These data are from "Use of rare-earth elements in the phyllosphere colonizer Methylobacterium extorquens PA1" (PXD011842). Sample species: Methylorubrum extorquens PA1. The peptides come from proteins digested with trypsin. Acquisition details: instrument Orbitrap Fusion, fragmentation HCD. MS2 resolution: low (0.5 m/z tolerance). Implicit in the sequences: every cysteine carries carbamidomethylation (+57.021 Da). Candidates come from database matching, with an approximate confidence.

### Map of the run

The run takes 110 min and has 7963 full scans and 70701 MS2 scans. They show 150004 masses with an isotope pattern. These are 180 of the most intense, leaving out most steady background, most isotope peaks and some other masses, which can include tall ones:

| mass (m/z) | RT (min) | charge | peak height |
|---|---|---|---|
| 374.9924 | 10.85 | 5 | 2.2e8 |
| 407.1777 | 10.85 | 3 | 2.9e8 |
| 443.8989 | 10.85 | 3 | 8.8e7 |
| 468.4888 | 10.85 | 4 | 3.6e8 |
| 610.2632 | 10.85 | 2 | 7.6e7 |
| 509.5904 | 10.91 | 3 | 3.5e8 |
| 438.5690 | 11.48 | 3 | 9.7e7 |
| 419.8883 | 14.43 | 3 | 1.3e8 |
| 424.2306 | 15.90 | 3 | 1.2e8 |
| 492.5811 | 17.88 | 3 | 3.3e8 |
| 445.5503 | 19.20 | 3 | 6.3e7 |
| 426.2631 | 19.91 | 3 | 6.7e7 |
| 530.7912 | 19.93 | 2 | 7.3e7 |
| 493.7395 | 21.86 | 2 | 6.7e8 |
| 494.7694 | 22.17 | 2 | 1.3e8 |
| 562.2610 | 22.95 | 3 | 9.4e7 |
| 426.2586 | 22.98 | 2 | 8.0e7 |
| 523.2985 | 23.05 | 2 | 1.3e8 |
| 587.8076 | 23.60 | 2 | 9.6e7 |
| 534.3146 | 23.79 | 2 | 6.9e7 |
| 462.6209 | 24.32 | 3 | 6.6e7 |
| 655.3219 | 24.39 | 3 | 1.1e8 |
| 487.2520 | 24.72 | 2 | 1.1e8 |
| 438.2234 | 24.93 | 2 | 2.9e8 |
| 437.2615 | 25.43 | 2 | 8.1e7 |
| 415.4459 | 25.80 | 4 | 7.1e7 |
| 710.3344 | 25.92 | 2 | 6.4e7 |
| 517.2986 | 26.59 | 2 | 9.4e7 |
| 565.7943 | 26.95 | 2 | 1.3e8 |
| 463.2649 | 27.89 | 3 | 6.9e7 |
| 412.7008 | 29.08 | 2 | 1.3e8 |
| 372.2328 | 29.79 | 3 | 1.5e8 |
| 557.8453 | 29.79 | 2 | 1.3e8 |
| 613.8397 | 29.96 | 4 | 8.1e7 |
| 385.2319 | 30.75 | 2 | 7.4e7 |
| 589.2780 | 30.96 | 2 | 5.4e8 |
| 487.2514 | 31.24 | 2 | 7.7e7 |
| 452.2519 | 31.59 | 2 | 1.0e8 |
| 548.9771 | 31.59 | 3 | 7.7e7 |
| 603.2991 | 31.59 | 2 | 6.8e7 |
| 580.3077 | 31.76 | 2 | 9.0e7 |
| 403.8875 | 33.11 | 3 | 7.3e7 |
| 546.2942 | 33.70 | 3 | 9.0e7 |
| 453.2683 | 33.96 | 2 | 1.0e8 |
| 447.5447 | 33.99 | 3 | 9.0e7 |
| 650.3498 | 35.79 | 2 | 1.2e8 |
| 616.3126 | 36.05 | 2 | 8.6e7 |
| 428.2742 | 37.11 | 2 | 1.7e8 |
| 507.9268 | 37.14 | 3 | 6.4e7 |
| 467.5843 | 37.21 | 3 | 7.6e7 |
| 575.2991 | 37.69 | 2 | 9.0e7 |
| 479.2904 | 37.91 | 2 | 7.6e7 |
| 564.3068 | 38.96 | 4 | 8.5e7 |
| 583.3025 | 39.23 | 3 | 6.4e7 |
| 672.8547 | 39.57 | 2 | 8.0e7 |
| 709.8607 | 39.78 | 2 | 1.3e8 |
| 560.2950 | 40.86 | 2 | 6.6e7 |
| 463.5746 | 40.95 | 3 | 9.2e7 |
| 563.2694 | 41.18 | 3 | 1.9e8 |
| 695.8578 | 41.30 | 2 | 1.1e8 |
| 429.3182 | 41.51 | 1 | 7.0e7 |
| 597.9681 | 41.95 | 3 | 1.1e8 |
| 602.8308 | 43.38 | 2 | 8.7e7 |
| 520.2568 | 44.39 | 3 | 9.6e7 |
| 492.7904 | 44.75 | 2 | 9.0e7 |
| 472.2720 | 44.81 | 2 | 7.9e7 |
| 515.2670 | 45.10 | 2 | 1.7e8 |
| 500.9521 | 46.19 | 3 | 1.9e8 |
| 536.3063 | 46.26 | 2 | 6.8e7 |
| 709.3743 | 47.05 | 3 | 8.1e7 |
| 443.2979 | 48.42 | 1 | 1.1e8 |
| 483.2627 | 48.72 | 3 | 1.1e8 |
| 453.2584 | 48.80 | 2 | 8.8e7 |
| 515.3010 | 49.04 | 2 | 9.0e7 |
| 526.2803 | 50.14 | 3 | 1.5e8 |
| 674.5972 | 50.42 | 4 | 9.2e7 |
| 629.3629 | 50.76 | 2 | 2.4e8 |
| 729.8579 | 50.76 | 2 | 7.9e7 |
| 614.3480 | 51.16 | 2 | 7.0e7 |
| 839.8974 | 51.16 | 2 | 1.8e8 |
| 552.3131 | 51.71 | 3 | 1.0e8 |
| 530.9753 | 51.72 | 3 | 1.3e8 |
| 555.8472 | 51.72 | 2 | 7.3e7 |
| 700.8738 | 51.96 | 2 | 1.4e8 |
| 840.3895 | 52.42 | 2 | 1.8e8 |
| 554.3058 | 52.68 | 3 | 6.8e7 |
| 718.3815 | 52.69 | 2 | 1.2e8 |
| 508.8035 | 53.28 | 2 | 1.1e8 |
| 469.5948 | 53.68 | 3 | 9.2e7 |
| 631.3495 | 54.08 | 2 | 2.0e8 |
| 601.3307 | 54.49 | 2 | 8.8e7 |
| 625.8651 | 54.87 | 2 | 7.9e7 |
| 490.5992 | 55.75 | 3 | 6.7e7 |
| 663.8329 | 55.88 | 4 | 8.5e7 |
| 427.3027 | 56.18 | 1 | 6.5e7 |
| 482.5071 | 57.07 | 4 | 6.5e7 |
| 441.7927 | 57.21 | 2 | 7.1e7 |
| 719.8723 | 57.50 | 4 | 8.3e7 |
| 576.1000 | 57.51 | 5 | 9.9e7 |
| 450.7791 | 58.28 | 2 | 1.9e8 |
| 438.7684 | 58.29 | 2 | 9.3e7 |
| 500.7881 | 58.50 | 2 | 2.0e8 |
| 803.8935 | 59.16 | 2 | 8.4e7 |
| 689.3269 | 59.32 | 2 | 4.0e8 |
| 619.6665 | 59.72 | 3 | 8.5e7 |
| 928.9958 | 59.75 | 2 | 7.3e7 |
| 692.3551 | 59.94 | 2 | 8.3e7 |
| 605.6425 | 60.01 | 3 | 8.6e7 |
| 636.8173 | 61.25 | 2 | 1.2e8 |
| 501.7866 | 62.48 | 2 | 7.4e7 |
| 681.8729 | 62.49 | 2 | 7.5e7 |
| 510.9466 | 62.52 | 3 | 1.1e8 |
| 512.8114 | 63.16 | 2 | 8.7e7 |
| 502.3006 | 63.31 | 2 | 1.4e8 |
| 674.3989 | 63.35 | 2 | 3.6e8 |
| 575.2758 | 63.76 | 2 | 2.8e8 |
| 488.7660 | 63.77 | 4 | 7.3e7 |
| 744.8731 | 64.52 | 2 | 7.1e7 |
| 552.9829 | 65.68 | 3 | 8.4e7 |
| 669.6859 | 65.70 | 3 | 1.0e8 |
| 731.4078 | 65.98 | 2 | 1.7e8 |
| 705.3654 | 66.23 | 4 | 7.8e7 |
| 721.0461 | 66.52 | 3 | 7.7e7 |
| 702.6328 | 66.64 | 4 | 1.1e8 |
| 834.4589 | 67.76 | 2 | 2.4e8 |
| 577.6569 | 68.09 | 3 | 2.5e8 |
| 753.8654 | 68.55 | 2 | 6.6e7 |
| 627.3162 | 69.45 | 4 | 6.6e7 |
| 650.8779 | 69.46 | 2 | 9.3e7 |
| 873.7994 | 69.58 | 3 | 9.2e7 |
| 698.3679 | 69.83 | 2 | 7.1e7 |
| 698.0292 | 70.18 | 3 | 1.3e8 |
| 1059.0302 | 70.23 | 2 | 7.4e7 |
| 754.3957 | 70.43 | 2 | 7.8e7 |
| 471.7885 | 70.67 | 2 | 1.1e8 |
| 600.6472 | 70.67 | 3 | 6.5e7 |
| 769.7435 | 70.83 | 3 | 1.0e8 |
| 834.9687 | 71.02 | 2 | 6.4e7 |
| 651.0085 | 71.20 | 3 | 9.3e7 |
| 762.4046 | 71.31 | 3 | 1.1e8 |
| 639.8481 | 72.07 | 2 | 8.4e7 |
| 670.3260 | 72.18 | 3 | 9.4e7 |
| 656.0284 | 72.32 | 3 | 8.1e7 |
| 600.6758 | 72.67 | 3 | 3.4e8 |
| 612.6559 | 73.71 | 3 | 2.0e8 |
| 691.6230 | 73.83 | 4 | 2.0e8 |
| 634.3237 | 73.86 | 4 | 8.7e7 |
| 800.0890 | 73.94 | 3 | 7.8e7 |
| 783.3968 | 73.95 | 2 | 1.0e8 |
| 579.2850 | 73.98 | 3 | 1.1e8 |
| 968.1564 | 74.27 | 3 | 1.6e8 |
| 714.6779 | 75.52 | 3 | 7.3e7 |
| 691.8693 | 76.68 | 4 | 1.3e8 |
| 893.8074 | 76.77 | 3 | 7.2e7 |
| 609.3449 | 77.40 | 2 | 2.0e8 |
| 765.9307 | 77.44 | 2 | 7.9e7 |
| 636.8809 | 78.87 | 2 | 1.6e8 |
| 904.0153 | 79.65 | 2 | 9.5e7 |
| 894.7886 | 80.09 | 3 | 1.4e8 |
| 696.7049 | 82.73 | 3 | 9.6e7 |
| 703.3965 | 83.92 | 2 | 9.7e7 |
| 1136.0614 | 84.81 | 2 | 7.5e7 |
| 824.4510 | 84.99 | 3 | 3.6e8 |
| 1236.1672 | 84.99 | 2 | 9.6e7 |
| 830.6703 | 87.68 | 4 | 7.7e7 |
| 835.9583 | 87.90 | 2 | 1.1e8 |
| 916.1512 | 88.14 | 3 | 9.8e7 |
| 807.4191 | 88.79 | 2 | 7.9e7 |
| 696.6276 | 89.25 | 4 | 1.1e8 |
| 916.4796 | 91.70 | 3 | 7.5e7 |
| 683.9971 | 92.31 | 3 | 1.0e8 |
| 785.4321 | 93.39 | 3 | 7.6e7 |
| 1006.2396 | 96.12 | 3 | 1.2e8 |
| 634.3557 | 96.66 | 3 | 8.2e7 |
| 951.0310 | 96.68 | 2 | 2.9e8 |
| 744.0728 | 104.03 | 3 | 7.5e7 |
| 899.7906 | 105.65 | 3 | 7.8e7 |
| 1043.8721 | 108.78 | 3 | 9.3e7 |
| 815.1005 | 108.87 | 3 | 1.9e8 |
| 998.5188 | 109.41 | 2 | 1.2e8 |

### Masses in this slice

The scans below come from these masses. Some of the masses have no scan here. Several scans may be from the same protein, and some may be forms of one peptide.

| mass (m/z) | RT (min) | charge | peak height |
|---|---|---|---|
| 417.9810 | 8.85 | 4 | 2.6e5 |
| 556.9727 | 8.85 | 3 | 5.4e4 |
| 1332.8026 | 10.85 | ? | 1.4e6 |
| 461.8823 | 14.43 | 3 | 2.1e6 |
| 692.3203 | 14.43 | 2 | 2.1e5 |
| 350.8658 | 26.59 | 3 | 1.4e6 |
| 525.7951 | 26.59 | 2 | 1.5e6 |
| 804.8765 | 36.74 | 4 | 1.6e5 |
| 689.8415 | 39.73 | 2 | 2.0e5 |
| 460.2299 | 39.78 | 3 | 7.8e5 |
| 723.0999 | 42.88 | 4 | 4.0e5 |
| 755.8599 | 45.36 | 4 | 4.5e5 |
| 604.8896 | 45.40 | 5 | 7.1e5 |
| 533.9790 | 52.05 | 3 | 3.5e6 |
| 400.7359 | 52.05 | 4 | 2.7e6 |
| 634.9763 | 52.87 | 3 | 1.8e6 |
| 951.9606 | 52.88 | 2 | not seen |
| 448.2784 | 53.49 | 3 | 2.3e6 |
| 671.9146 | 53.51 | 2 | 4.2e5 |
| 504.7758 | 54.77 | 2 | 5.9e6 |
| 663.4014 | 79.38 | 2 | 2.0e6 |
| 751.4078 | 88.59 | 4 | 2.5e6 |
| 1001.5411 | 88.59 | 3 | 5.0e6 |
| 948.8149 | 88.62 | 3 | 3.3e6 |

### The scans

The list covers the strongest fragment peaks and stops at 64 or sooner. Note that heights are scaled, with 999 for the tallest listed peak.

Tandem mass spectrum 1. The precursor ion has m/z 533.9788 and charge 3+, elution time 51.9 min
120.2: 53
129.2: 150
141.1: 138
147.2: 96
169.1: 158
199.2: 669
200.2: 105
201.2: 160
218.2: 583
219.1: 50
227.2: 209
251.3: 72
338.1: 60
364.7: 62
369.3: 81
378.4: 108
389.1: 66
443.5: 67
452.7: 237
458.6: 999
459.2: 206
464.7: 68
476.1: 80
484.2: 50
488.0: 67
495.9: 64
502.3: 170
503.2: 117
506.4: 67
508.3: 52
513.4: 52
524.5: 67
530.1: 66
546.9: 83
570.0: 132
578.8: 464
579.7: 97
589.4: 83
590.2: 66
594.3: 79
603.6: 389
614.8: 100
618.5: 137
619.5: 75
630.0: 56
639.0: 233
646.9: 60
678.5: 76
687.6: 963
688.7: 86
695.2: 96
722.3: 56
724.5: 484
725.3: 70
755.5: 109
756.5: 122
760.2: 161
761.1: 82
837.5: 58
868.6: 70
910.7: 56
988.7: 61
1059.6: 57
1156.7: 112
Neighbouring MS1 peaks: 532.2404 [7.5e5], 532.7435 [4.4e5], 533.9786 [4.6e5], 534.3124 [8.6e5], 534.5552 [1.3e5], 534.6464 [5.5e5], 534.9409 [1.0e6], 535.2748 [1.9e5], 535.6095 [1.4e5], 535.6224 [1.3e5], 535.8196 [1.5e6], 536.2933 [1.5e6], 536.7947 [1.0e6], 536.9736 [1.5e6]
Ranked matches: {"LLPALSHLHTALDAK": 0.99}
Source protein: Fumarate hydratase class II (fumC, B7KQG6, Methylorubrum extorquens)
Fragment ions: 147.2 y1 | 218.2 y2 | 618.5 y6 | 755.5 y7 | 378.4 y7 2+ | 868.6 y8 | 546.9 y10 2+ | 603.6 y11 2+ | 639.0 y12 2+ | 687.6 y13 2+ | 458.6 y13 3+ | 227.2 b2 | 508.3 b5 | 129.2 y1-H2O | 201.2 y2-NH3 | 369.3 y7-H2O 2+ | 988.7 y9-NH3 | 630.0 y12-H2O 2+ | 678.5 y13-H2O 2+ | 199.2 a2

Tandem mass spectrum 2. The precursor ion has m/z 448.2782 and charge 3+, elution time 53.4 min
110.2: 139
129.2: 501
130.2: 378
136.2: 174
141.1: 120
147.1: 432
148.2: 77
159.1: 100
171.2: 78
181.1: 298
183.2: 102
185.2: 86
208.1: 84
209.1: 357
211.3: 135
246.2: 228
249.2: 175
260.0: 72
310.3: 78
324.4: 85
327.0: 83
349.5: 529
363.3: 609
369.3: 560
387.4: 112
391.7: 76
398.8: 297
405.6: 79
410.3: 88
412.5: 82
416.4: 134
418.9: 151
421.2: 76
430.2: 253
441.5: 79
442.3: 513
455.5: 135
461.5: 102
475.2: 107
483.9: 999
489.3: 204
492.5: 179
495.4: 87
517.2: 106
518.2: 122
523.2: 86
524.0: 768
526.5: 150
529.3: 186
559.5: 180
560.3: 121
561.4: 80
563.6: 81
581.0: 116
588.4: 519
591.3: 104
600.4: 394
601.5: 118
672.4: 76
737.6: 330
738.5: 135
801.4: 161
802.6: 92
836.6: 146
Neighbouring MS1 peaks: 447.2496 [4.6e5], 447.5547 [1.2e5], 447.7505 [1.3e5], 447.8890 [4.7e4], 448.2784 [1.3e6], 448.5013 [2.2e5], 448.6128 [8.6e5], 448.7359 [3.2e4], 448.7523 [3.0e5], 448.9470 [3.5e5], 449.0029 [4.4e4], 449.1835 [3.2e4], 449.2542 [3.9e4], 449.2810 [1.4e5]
Ranked matches: {"QPAPLVHALGIVK": 0.99}
Source protein: Fumarate hydratase class II (fumC, B7KQG6, Methylorubrum extorquens)
Fragment ions: 147.1 y1 | 246.2 y2 | 416.4 y4 | 529.3 y5 | 600.4 y6 | 737.6 y7 | 369.3 y7 2+ | 836.6 y8 | 418.9 y8 2+ | 475.2 y9 2+ | 524.0 y10 2+ | 349.5 y10 3+ | 559.5 y11 2+ | 405.6 y12 3+ | 129.2 y1-H2O | 208.1 b2-H2O | 489.3 b5-H2O | 363.3 b7-H2O 2+ | 398.8 b8-H2O 2+ | 455.5 b9-H2O 2+ | 483.9 b10-H2O 2+ | 209.1 b2-NH3 or y4 2+ | 442.3 prec-H2O 3+ | 110.2 imm(H) | 601.5 y6 iso1 | 738.5 y7 iso1

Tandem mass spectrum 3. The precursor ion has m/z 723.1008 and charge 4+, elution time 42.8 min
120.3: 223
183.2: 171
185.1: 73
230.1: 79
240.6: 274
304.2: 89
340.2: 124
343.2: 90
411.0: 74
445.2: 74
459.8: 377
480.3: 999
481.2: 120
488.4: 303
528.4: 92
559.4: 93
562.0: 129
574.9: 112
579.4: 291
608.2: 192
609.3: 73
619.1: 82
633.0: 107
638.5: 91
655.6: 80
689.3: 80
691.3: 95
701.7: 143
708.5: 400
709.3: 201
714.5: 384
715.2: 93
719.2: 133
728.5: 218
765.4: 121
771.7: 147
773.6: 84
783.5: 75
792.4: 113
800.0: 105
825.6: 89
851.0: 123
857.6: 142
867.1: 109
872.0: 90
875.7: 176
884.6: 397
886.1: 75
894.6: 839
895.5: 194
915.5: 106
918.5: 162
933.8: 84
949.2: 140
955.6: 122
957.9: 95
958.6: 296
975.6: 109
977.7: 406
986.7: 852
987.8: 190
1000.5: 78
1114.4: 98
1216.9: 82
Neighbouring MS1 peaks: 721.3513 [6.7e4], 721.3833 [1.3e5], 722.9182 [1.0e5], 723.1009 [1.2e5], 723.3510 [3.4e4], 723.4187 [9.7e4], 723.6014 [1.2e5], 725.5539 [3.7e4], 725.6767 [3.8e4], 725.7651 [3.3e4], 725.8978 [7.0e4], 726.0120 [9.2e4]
Ranked matches: {"SPHENPSVETRTESDTFGPIEVPAHR": 0.90}
Source protein: Fumarate hydratase class II (fumC, B7KQG6, Methylorubrum extorquens)
Fragment ions: 480.3 y4 | 579.4 y5 | 708.5 y6 | 918.5 y8 | 459.8 y8 2+ | 975.6 y9 | 488.4 y9 2+ | 562.0 y10 2+ | 638.5 y17 3+ | 714.5 y19 3+ | 185.1 b2 | 884.6 b16 2+ | 957.9 b17 2+ | 986.7 b18 2+ | 304.2 b3-H2O | 977.7 b18-H2O 2+ or b9 | 120.3 imm(F) | 481.2 y4 iso1

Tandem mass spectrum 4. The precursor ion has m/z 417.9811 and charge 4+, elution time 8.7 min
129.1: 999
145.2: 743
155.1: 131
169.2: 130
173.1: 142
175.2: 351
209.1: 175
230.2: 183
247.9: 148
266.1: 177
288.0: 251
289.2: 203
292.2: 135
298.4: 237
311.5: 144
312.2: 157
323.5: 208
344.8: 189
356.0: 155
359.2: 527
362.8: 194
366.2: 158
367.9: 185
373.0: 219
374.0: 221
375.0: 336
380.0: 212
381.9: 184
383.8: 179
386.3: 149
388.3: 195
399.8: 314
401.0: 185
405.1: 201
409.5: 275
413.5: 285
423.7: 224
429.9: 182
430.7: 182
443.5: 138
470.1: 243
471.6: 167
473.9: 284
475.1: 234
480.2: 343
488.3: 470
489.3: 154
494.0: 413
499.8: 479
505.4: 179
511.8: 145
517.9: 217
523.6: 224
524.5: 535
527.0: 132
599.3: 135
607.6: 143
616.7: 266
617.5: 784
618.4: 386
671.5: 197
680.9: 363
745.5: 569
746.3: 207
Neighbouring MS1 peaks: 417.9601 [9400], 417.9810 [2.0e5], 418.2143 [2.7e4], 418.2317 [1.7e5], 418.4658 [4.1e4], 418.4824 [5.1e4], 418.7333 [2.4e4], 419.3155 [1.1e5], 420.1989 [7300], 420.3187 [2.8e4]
Ranked matches: {"TAHKNGTTLKEEALR": 0.99}
Source protein: Fumarate hydratase class II (fumC, B7KQG6, Methylorubrum extorquens)
Fragment ions: 175.2 y1 | 288.0 y2 | 359.2 y3 | 488.3 y4 | 617.5 y5 | 745.5 y6 | 429.9 y7 2+ | 480.2 y8 2+ | 616.7 y11 2+ | 499.8 y13 3+ | 173.1 b2 | 356.0 b7 2+ | 527.0 b10 2+ | 155.1 b2-H2O | 292.2 b3-H2O | 145.2 a2 | 489.3 y4 iso1 | 618.4 y5 iso1 | 746.3 y6 iso1

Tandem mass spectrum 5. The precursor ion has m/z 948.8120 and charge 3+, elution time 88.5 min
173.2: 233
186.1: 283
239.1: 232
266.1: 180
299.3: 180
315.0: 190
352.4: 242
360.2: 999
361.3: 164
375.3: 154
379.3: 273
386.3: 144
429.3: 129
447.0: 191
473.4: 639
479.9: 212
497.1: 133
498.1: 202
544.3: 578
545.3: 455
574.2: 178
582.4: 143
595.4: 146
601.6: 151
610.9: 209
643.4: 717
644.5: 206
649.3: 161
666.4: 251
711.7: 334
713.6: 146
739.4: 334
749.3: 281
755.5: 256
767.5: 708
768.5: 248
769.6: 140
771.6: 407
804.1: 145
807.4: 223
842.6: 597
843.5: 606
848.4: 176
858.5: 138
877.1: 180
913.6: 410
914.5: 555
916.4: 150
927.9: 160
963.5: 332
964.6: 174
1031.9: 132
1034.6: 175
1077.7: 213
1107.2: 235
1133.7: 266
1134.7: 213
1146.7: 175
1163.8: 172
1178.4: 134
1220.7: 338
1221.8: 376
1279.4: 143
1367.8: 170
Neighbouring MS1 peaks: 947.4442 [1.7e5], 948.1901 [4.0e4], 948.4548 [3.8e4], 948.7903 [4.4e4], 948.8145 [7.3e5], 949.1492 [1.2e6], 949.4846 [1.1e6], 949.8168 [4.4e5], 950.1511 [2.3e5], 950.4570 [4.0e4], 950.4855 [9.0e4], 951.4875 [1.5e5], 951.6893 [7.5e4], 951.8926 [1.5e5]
Ranked matches: {"THLQDATPVSLGQEFSGYAAQVALGGAR": 0.99}
Source protein: Fumarate hydratase class II (fumC, B7KQG6, Methylorubrum extorquens)
Fragment ions: 360.2 y4 | 473.4 y5 | 544.3 y6 | 643.4 y7 | 771.6 y8 | 386.3 y8 2+ | 842.6 y9 | 913.6 y10 | 1133.7 y12 | 1367.8 y14 | 239.1 b2 | 352.4 b3 | 595.4 b5 | 666.4 b6 | 767.5 b7 | 963.5 b9 | 1163.8 b11 | 582.4 b11 2+ | 739.4 b14 2+ | 649.3 b6-NH3 | 1146.7 b11-NH3 | 610.9 b12 2+ or y13 2+ | 749.3 b7-H2O or y15 2+ | 804.1 b15-H2O 2+ or y16-H2O 2+ | 1220.7 y13 or b12 | 361.3 y4 iso1 | 644.5 y7 iso1 | 768.5 b7 iso1 | 964.6 b9 iso1 | 1134.7 y12 iso1

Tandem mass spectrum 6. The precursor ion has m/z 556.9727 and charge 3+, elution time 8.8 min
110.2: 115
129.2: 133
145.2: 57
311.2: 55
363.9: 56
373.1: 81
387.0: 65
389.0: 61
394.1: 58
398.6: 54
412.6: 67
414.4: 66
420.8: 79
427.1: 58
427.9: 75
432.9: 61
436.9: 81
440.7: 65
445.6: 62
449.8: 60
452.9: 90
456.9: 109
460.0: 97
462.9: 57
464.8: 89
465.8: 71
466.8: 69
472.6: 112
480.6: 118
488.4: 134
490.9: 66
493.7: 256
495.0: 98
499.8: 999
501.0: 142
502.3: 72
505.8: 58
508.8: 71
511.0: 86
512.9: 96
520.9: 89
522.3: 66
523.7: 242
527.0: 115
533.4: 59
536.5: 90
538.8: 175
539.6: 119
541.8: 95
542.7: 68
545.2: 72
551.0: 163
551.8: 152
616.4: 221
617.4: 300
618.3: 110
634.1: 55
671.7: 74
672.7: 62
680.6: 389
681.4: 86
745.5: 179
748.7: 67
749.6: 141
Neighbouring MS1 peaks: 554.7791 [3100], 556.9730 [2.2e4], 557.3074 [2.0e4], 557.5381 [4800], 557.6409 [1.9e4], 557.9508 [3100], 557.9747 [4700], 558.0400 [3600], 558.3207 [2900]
Same neutral mass as scan 4, in a different charge state and at about the same time. The peaks in common include scan 4's b10 2+, y4, y5, y6, y8 2+, y11 2+ and y13 3+.
Ranked matches: {"TAHKNGTTLKEEALR": 0.99}
Source protein: Fumarate hydratase class II (fumC, B7KQG6, Methylorubrum extorquens)
Fragment ions: 488.4 y4 | 617.4 y5 | 745.5 y6 | 480.6 y8 2+ | 616.4 y11 2+ | 680.6 y12 2+ | 499.8 y13 3+ | 523.7 y14 3+ | 462.9 b9 2+ | 527.0 b10 2+ | 110.2 imm(H) | 618.3 y5 iso1

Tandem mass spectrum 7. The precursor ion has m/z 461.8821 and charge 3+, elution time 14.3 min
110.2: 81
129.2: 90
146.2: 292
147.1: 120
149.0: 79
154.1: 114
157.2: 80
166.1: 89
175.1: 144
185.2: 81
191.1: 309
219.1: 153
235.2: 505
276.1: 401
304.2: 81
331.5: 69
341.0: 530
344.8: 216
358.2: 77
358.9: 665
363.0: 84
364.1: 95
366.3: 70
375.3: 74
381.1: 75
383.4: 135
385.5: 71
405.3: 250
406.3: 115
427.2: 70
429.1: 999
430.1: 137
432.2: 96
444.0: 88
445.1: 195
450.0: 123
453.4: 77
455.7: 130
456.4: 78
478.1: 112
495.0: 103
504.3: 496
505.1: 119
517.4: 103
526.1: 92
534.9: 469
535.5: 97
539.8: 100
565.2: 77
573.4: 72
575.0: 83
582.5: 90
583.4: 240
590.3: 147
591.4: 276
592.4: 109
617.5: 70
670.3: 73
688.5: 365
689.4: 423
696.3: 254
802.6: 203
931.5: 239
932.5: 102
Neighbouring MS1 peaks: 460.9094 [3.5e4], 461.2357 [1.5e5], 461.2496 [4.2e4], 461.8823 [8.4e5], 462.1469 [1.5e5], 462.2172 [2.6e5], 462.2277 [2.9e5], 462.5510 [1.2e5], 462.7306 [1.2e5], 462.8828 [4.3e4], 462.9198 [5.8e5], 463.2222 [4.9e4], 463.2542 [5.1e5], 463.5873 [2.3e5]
Ranked matches: {"MSPHENPSVETR": 0.99}
Source protein: Fumarate hydratase class II (fumC, B7KQG6, Methylorubrum extorquens)
Fragment ions: 175.1 y1 | 276.1 y2 | 405.3 y3 | 504.3 y4 | 591.4 y5 | 688.5 y6 | 344.8 y6 2+ | 802.6 y7 | 931.5 y8 | 534.9 y9 2+ | 583.4 y10 2+ | 219.1 b2 | 453.4 b4 | 696.3 b6 | 157.2 y1-H2O | 573.4 y5-H2O | 670.3 y6-H2O | 565.2 b5-NH3 | 191.1 a2 | 110.2 imm(H) | 505.1 y4 iso1 | 592.4 y5 iso1 | 932.5 y8 iso1

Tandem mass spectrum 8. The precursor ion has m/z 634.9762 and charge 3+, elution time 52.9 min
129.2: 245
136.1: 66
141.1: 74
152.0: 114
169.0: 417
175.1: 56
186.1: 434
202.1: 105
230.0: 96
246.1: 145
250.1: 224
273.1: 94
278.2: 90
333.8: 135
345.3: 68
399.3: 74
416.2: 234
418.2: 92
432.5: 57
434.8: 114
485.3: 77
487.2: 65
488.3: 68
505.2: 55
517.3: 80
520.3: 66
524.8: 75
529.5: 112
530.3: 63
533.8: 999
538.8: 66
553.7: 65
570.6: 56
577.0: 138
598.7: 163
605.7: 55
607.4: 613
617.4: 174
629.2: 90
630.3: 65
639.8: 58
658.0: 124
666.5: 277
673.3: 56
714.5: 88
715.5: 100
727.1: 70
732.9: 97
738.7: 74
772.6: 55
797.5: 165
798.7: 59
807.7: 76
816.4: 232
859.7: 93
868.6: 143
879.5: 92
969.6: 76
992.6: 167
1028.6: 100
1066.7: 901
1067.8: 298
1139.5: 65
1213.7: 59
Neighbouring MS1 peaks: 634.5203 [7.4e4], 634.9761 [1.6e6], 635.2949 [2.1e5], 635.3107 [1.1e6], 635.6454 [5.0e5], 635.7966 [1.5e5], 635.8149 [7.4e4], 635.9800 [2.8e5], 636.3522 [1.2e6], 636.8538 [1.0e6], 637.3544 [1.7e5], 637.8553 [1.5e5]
Ranked matches: {"GQSSNDTFPTAMHIAVAR": 0.99}
Source protein: Fumarate hydratase class II (fumC, B7KQG6, Methylorubrum extorquens)
Fragment ions: 175.1 y1 | 246.1 y2 | 345.3 y3 | 416.2 y4 | 529.5 y5 | 666.5 y6 | 333.8 y6 2+ | 797.5 y7 | 868.6 y8 | 434.8 y8 2+ | 969.6 y9 | 485.3 y9 2+ | 1066.7 y10 | 533.8 y10 2+ | 1213.7 y11 | 607.4 y11 2+ | 658.0 y12 2+ | 715.5 y13 2+ | 772.6 y14 2+ | 859.7 y16 2+ | 186.1 b2 | 273.1 b3 | 553.7 b11 2+ | 524.8 y10-H2O 2+ | 169.0 b2-NH3 | 673.3 b7-NH3 | 629.2 prec-H2O 3+ | 798.7 y7 iso1 | 1067.8 y10 iso1

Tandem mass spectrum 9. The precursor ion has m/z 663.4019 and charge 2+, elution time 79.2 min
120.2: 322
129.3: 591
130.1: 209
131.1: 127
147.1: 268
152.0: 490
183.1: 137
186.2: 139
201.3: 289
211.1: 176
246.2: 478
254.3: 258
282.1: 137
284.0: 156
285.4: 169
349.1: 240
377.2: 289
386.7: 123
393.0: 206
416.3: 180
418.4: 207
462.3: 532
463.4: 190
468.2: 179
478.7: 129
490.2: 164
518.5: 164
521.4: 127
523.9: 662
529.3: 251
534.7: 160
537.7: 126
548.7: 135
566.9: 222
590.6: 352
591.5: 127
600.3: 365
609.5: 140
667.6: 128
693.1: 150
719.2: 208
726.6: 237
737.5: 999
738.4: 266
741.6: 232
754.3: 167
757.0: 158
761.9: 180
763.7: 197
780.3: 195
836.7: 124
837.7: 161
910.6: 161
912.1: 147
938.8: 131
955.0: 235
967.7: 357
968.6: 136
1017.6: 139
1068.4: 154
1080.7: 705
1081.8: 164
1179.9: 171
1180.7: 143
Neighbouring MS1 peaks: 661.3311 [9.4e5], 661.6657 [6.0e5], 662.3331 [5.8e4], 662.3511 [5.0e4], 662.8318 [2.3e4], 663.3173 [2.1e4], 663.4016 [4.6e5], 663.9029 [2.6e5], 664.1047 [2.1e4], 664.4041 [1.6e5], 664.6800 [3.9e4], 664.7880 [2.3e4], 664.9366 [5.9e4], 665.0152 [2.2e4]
Against scan 2, the neutral mass is about 17.02 Da lighter. Shared peaks include scan 2's y1, y2, y4, y5, y6, y7, y8 and y10 2+.
Ranked matches: {"[Gln->pyro-Glu]-QPAPLVHALGIVK": 0.99}
Source protein: Fumarate hydratase class II (fumC, B7KQG6, Methylorubrum extorquens)
Fragment ions: 147.1 y1 | 246.2 y2 | 416.3 y4 | 529.3 y5 | 600.3 y6 | 737.5 y7 | 836.7 y8 | 523.9 y10 2+ | 377.2 b4 | 490.2 b5 | 726.6 b7 | 910.6 b9 | 967.7 b10 | 1080.7 b11 | 1179.9 b12 | 590.6 b12 2+ | 129.3 y1-H2O | 780.3 b8-NH3 | 349.1 a4 | 462.3 a5 | 738.4 y7 iso1 | 968.6 b10 iso1 | 1081.8 b11 iso1 | 1180.7 b12 iso1

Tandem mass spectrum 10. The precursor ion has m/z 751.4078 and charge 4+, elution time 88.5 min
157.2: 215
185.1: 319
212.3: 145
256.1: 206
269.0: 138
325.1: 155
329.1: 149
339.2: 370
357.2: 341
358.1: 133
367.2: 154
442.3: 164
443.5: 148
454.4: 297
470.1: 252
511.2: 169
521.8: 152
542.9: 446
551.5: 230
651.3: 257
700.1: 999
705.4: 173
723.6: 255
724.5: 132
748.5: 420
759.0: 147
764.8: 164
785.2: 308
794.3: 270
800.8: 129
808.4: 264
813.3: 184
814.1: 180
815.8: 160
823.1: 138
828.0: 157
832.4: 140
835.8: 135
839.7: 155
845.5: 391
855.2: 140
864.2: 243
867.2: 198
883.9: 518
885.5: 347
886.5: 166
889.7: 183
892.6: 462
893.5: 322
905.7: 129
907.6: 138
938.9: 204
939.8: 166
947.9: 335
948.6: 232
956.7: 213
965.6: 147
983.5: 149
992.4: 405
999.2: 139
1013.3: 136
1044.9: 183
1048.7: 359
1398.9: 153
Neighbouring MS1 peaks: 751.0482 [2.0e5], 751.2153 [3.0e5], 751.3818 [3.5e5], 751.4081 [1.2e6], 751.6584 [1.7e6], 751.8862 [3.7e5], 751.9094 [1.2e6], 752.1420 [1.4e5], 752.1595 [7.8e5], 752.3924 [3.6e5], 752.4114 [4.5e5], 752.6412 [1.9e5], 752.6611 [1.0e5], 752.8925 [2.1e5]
Ranked matches: {"IAATLPGVLALAQGGTAVGTGLNAHPEFAER": 0.99}
Source protein: Fumarate hydratase class II (fumC, B7KQG6, Methylorubrum extorquens)
Fragment ions: 651.3 y5 | 748.5 y6 | 885.5 y7 | 1398.9 y13 | 700.1 y13 2+ | 785.2 y15 2+ | 835.8 y16 2+ | 864.2 y17 2+ | 892.6 y18 2+ | 956.7 y19 2+ | 992.4 y20 2+ | 1048.7 y21 2+ | 845.5 y26 3+ | 185.1 b2 | 256.1 b3 | 357.2 b4 | 470.1 b5 | 723.6 b8 | 907.6 b10 | 339.2 b4-H2O | 705.4 b8-H2O | 442.3 a5 | 157.2 a2 or y1-H2O | 724.5 b8 iso1 | 886.5 y7 iso1

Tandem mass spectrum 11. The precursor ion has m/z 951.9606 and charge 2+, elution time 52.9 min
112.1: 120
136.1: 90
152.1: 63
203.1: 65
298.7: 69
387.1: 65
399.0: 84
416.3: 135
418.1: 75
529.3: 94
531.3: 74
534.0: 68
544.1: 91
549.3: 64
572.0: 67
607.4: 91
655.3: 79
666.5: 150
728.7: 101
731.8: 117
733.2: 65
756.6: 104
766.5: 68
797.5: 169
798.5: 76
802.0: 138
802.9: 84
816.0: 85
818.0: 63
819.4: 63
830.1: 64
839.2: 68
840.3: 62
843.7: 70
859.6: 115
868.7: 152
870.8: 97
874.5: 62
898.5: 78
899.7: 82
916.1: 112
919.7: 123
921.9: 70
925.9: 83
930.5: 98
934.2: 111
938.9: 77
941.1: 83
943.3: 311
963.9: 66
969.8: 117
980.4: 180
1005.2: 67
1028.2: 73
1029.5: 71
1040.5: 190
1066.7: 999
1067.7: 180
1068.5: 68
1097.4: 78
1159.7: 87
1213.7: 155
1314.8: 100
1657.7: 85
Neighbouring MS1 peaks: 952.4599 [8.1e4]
Same neutral mass as scan 8, at another charge and at about the same time. Shared peaks include scan 8's y7, y8, y9, y10, y10 2+, y11, y11 2+ and y16 2+.
Ranked matches: {"GQSSNDTFPTAMHIAVAR": 0.99}
Source protein: Fumarate hydratase class II (fumC, B7KQG6, Methylorubrum extorquens)
Fragment ions: 416.3 y4 | 529.3 y5 | 666.5 y6 | 797.5 y7 | 868.7 y8 | 969.8 y9 | 1066.7 y10 | 534.0 y10 2+ | 1213.7 y11 | 607.4 y11 2+ | 1314.8 y12 | 816.0 y15 2+ | 859.6 y16 2+ | 1657.7 b16 | 819.4 b8-H2O | 943.3 prec-H2O 2+ | 798.5 y7 iso1 | 1067.7 y10 iso1

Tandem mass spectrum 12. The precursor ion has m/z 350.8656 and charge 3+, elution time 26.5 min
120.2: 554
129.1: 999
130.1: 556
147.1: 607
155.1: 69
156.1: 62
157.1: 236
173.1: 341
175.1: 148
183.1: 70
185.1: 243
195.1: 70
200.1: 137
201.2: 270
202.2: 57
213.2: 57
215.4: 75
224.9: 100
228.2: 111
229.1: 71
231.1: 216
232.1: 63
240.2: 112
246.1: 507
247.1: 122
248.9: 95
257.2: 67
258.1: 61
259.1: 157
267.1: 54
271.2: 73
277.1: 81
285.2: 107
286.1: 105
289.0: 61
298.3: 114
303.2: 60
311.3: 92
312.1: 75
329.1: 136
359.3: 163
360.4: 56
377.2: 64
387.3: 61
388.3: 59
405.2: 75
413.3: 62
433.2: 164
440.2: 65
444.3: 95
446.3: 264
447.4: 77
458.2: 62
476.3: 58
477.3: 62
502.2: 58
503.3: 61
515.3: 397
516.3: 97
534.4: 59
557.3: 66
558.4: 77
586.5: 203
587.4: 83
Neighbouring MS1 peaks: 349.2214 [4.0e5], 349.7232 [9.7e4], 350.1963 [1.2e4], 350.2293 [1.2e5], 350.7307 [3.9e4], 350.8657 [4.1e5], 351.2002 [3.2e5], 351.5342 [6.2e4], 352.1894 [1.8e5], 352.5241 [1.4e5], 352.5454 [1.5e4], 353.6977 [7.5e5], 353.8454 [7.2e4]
Ranked matches: {"AKEFESIVK": 0.99}
Source protein: Fumarate hydratase class II (fumC, B7KQG6, Methylorubrum extorquens)
Fragment ions: 147.1 y1 | 246.1 y2 | 359.3 y3 | 446.3 y4 | 200.1 b2 | 329.1 b3 | 476.3 b4 | 303.2 b5 2+ | 129.1 y1-H2O | 228.2 y2-H2O | 183.1 b2-NH3 | 458.2 b4-H2O | 120.2 imm(F) | 360.4 y3 iso1 | 447.4 y4 iso1

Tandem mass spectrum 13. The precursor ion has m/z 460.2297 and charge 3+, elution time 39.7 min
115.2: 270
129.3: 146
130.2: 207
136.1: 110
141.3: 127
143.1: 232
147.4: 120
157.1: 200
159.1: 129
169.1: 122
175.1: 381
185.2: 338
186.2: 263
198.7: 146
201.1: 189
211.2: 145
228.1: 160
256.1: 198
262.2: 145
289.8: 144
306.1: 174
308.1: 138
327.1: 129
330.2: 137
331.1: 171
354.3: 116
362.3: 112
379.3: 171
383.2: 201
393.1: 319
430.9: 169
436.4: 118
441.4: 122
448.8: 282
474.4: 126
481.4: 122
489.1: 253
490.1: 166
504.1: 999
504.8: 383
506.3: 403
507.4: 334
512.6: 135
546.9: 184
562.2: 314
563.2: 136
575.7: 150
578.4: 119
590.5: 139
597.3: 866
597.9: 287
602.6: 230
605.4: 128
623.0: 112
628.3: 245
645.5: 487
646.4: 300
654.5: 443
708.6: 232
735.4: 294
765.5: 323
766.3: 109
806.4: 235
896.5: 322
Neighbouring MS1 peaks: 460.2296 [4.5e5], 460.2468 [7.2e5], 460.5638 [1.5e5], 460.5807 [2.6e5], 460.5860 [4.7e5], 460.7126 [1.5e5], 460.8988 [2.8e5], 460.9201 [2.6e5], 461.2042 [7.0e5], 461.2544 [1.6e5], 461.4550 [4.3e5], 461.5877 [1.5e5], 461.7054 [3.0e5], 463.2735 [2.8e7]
Ranked matches: {"ANTDRISDLMSR": 0.99}
Source protein: Fumarate hydratase class II (fumC, B7KQG6, Methylorubrum extorquens)
Fragment ions: 175.1 y1 | 262.2 y2 | 393.1 y3 | 506.3 y4 | 546.9 y9 2+ | 597.3 y10 2+ | 654.5 y11 2+ | 157.1 y1-H2O | 169.1 b2-NH3 | 489.1 y8 2+ or y4-NH3

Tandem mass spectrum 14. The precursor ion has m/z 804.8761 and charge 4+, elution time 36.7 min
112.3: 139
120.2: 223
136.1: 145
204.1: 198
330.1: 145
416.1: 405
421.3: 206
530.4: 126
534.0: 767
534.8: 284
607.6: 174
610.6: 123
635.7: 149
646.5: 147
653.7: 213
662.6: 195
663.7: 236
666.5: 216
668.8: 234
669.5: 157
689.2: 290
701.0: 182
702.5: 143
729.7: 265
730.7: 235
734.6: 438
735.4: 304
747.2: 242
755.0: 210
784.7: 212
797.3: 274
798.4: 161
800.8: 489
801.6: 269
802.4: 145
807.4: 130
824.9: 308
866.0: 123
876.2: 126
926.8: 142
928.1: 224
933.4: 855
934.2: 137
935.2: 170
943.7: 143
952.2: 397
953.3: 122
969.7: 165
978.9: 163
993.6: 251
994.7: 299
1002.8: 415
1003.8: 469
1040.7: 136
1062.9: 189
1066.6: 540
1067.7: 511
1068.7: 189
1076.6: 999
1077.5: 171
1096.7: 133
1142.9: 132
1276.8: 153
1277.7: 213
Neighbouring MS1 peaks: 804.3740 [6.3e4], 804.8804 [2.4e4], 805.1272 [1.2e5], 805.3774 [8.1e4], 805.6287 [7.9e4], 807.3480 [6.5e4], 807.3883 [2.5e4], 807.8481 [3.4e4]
Compared with scan 8, this peptide measures about 1313.57 Da heavier. The peaks in common include that scan's y4, y6, y7, y10 and y10 2+.
Ranked matches: {"SPVHPNDHCNRGQSSNDTFPTAMHIAVAR": 0.90}
Source protein: Fumarate hydratase class II (fumC, B7KQG6, Methylorubrum extorquens)
Fragment ions: 416.1 y4 | 666.5 y6 | 797.3 y7 | 1066.6 y10 | 534.0 y10 2+ | 421.3 b4 | 747.2 b7 | 1002.8 b18 2+ | 668.8 b18 3+ | 952.2 y18 2+ or b17 2+ | 120.2 imm(F) | 798.4 y7 iso1

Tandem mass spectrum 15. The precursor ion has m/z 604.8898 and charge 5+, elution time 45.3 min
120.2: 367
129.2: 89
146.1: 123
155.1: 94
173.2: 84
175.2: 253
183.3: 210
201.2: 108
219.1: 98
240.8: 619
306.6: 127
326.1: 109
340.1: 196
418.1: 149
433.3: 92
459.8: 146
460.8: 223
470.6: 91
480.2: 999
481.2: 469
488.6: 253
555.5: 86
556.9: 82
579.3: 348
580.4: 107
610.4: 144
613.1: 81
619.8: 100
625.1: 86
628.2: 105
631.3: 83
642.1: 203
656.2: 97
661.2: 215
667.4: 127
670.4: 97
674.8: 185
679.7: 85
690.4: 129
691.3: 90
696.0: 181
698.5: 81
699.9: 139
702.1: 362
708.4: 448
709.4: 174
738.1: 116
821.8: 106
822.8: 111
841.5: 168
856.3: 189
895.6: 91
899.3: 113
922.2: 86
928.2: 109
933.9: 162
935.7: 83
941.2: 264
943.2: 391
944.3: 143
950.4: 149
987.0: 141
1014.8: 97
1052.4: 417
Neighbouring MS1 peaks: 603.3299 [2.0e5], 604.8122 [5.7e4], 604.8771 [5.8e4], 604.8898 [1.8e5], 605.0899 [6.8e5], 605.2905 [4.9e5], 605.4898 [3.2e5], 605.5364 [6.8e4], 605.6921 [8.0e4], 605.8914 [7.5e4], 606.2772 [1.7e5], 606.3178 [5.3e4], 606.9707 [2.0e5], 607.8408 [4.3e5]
Against scan 3, the neutral mass is about 131.04 Da heavier. Shared peaks include that scan's y4, y5, y6 and y8 2+. Moved by the same mass, divided by the ion's charge: that scan's b16 2+ to 950.4 (b17 2+ here), b18 2+ to 1052.4 (b19 2+ here).
Ranked matches: {"MSPHENPSVETRTESDTFGPIEVPAHR": 0.99}
Source protein: Fumarate hydratase class II (fumC, B7KQG6, Methylorubrum extorquens)
Fragment ions: 175.2 y1 | 480.2 y4 | 240.8 y4 2+ | 579.3 y5 | 708.4 y6 | 459.8 y8 2+ | 219.1 b2 | 899.3 b16 2+ | 950.4 b17 2+ | 1052.4 b19 2+ | 702.1 b19 3+ | 690.4 y6-H2O | 120.2 imm(F) | 580.4 y5 iso1 | 709.4 y6 iso1

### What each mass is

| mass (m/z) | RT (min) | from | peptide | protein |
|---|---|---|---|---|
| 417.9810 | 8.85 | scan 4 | TAHKNGTTLKEEALR | fumC |
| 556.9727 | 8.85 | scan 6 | TAHKNGTTLKEEALR | fumC |
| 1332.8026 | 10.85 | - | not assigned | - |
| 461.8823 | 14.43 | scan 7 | MSPHENPSVETR | fumC |
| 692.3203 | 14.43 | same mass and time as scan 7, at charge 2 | MSPHENPSVETR | fumC |
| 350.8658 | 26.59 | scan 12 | AKEFESIVK | fumC |
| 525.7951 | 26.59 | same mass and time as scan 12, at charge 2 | AKEFESIVK | fumC |
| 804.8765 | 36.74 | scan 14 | SPVHPNDHCNRGQSSNDTFPTAMHIAVAR | fumC |
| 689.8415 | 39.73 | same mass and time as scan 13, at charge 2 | ANTDRISDLMSR | fumC |
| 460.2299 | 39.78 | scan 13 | ANTDRISDLMSR | fumC |
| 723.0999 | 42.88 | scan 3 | SPHENPSVETRTESDTFGPIEVPAHR | fumC |
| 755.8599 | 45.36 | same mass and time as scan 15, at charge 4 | MSPHENPSVETRTESDTFGPIEVPAHR | fumC |
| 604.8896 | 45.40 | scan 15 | MSPHENPSVETRTESDTFGPIEVPAHR | fumC |
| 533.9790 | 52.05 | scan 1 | LLPALSHLHTALDAK | fumC |
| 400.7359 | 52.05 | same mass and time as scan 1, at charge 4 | LLPALSHLHTALDAK | fumC |
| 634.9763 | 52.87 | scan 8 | GQSSNDTFPTAMHIAVAR | fumC |
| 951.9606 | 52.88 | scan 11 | GQSSNDTFPTAMHIAVAR | fumC |
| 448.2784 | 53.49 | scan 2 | QPAPLVHALGIVK | fumC |
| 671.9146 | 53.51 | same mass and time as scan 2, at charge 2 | QPAPLVHALGIVK | fumC |
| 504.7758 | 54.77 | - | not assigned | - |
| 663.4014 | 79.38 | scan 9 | [Gln->pyro-Glu]-QPAPLVHALGIVK | fumC |
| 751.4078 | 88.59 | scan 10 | IAATLPGVLALAQGGTAVGTGLNAHPEFAER | fumC |
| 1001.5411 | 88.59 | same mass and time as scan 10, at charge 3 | IAATLPGVLALAQGGTAVGTGLNAHPEFAER | fumC |
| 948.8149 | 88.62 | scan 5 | THLQDATPVSLGQEFSGYAAQVALGGAR | fumC |

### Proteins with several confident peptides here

- Scans 1, 2, 3, 4, 5, 6, 7, 8, 9, 10, 11, 12, 13, 14 and 15: 12 peptides of Fumarate hydratase class II (fumC, B7KQG6, Methylorubrum extorquens). These scans cover residues 1-27, 47-59, 133-161, 167-190, 194-252, 400-411 and 434-448 of its 472 residues.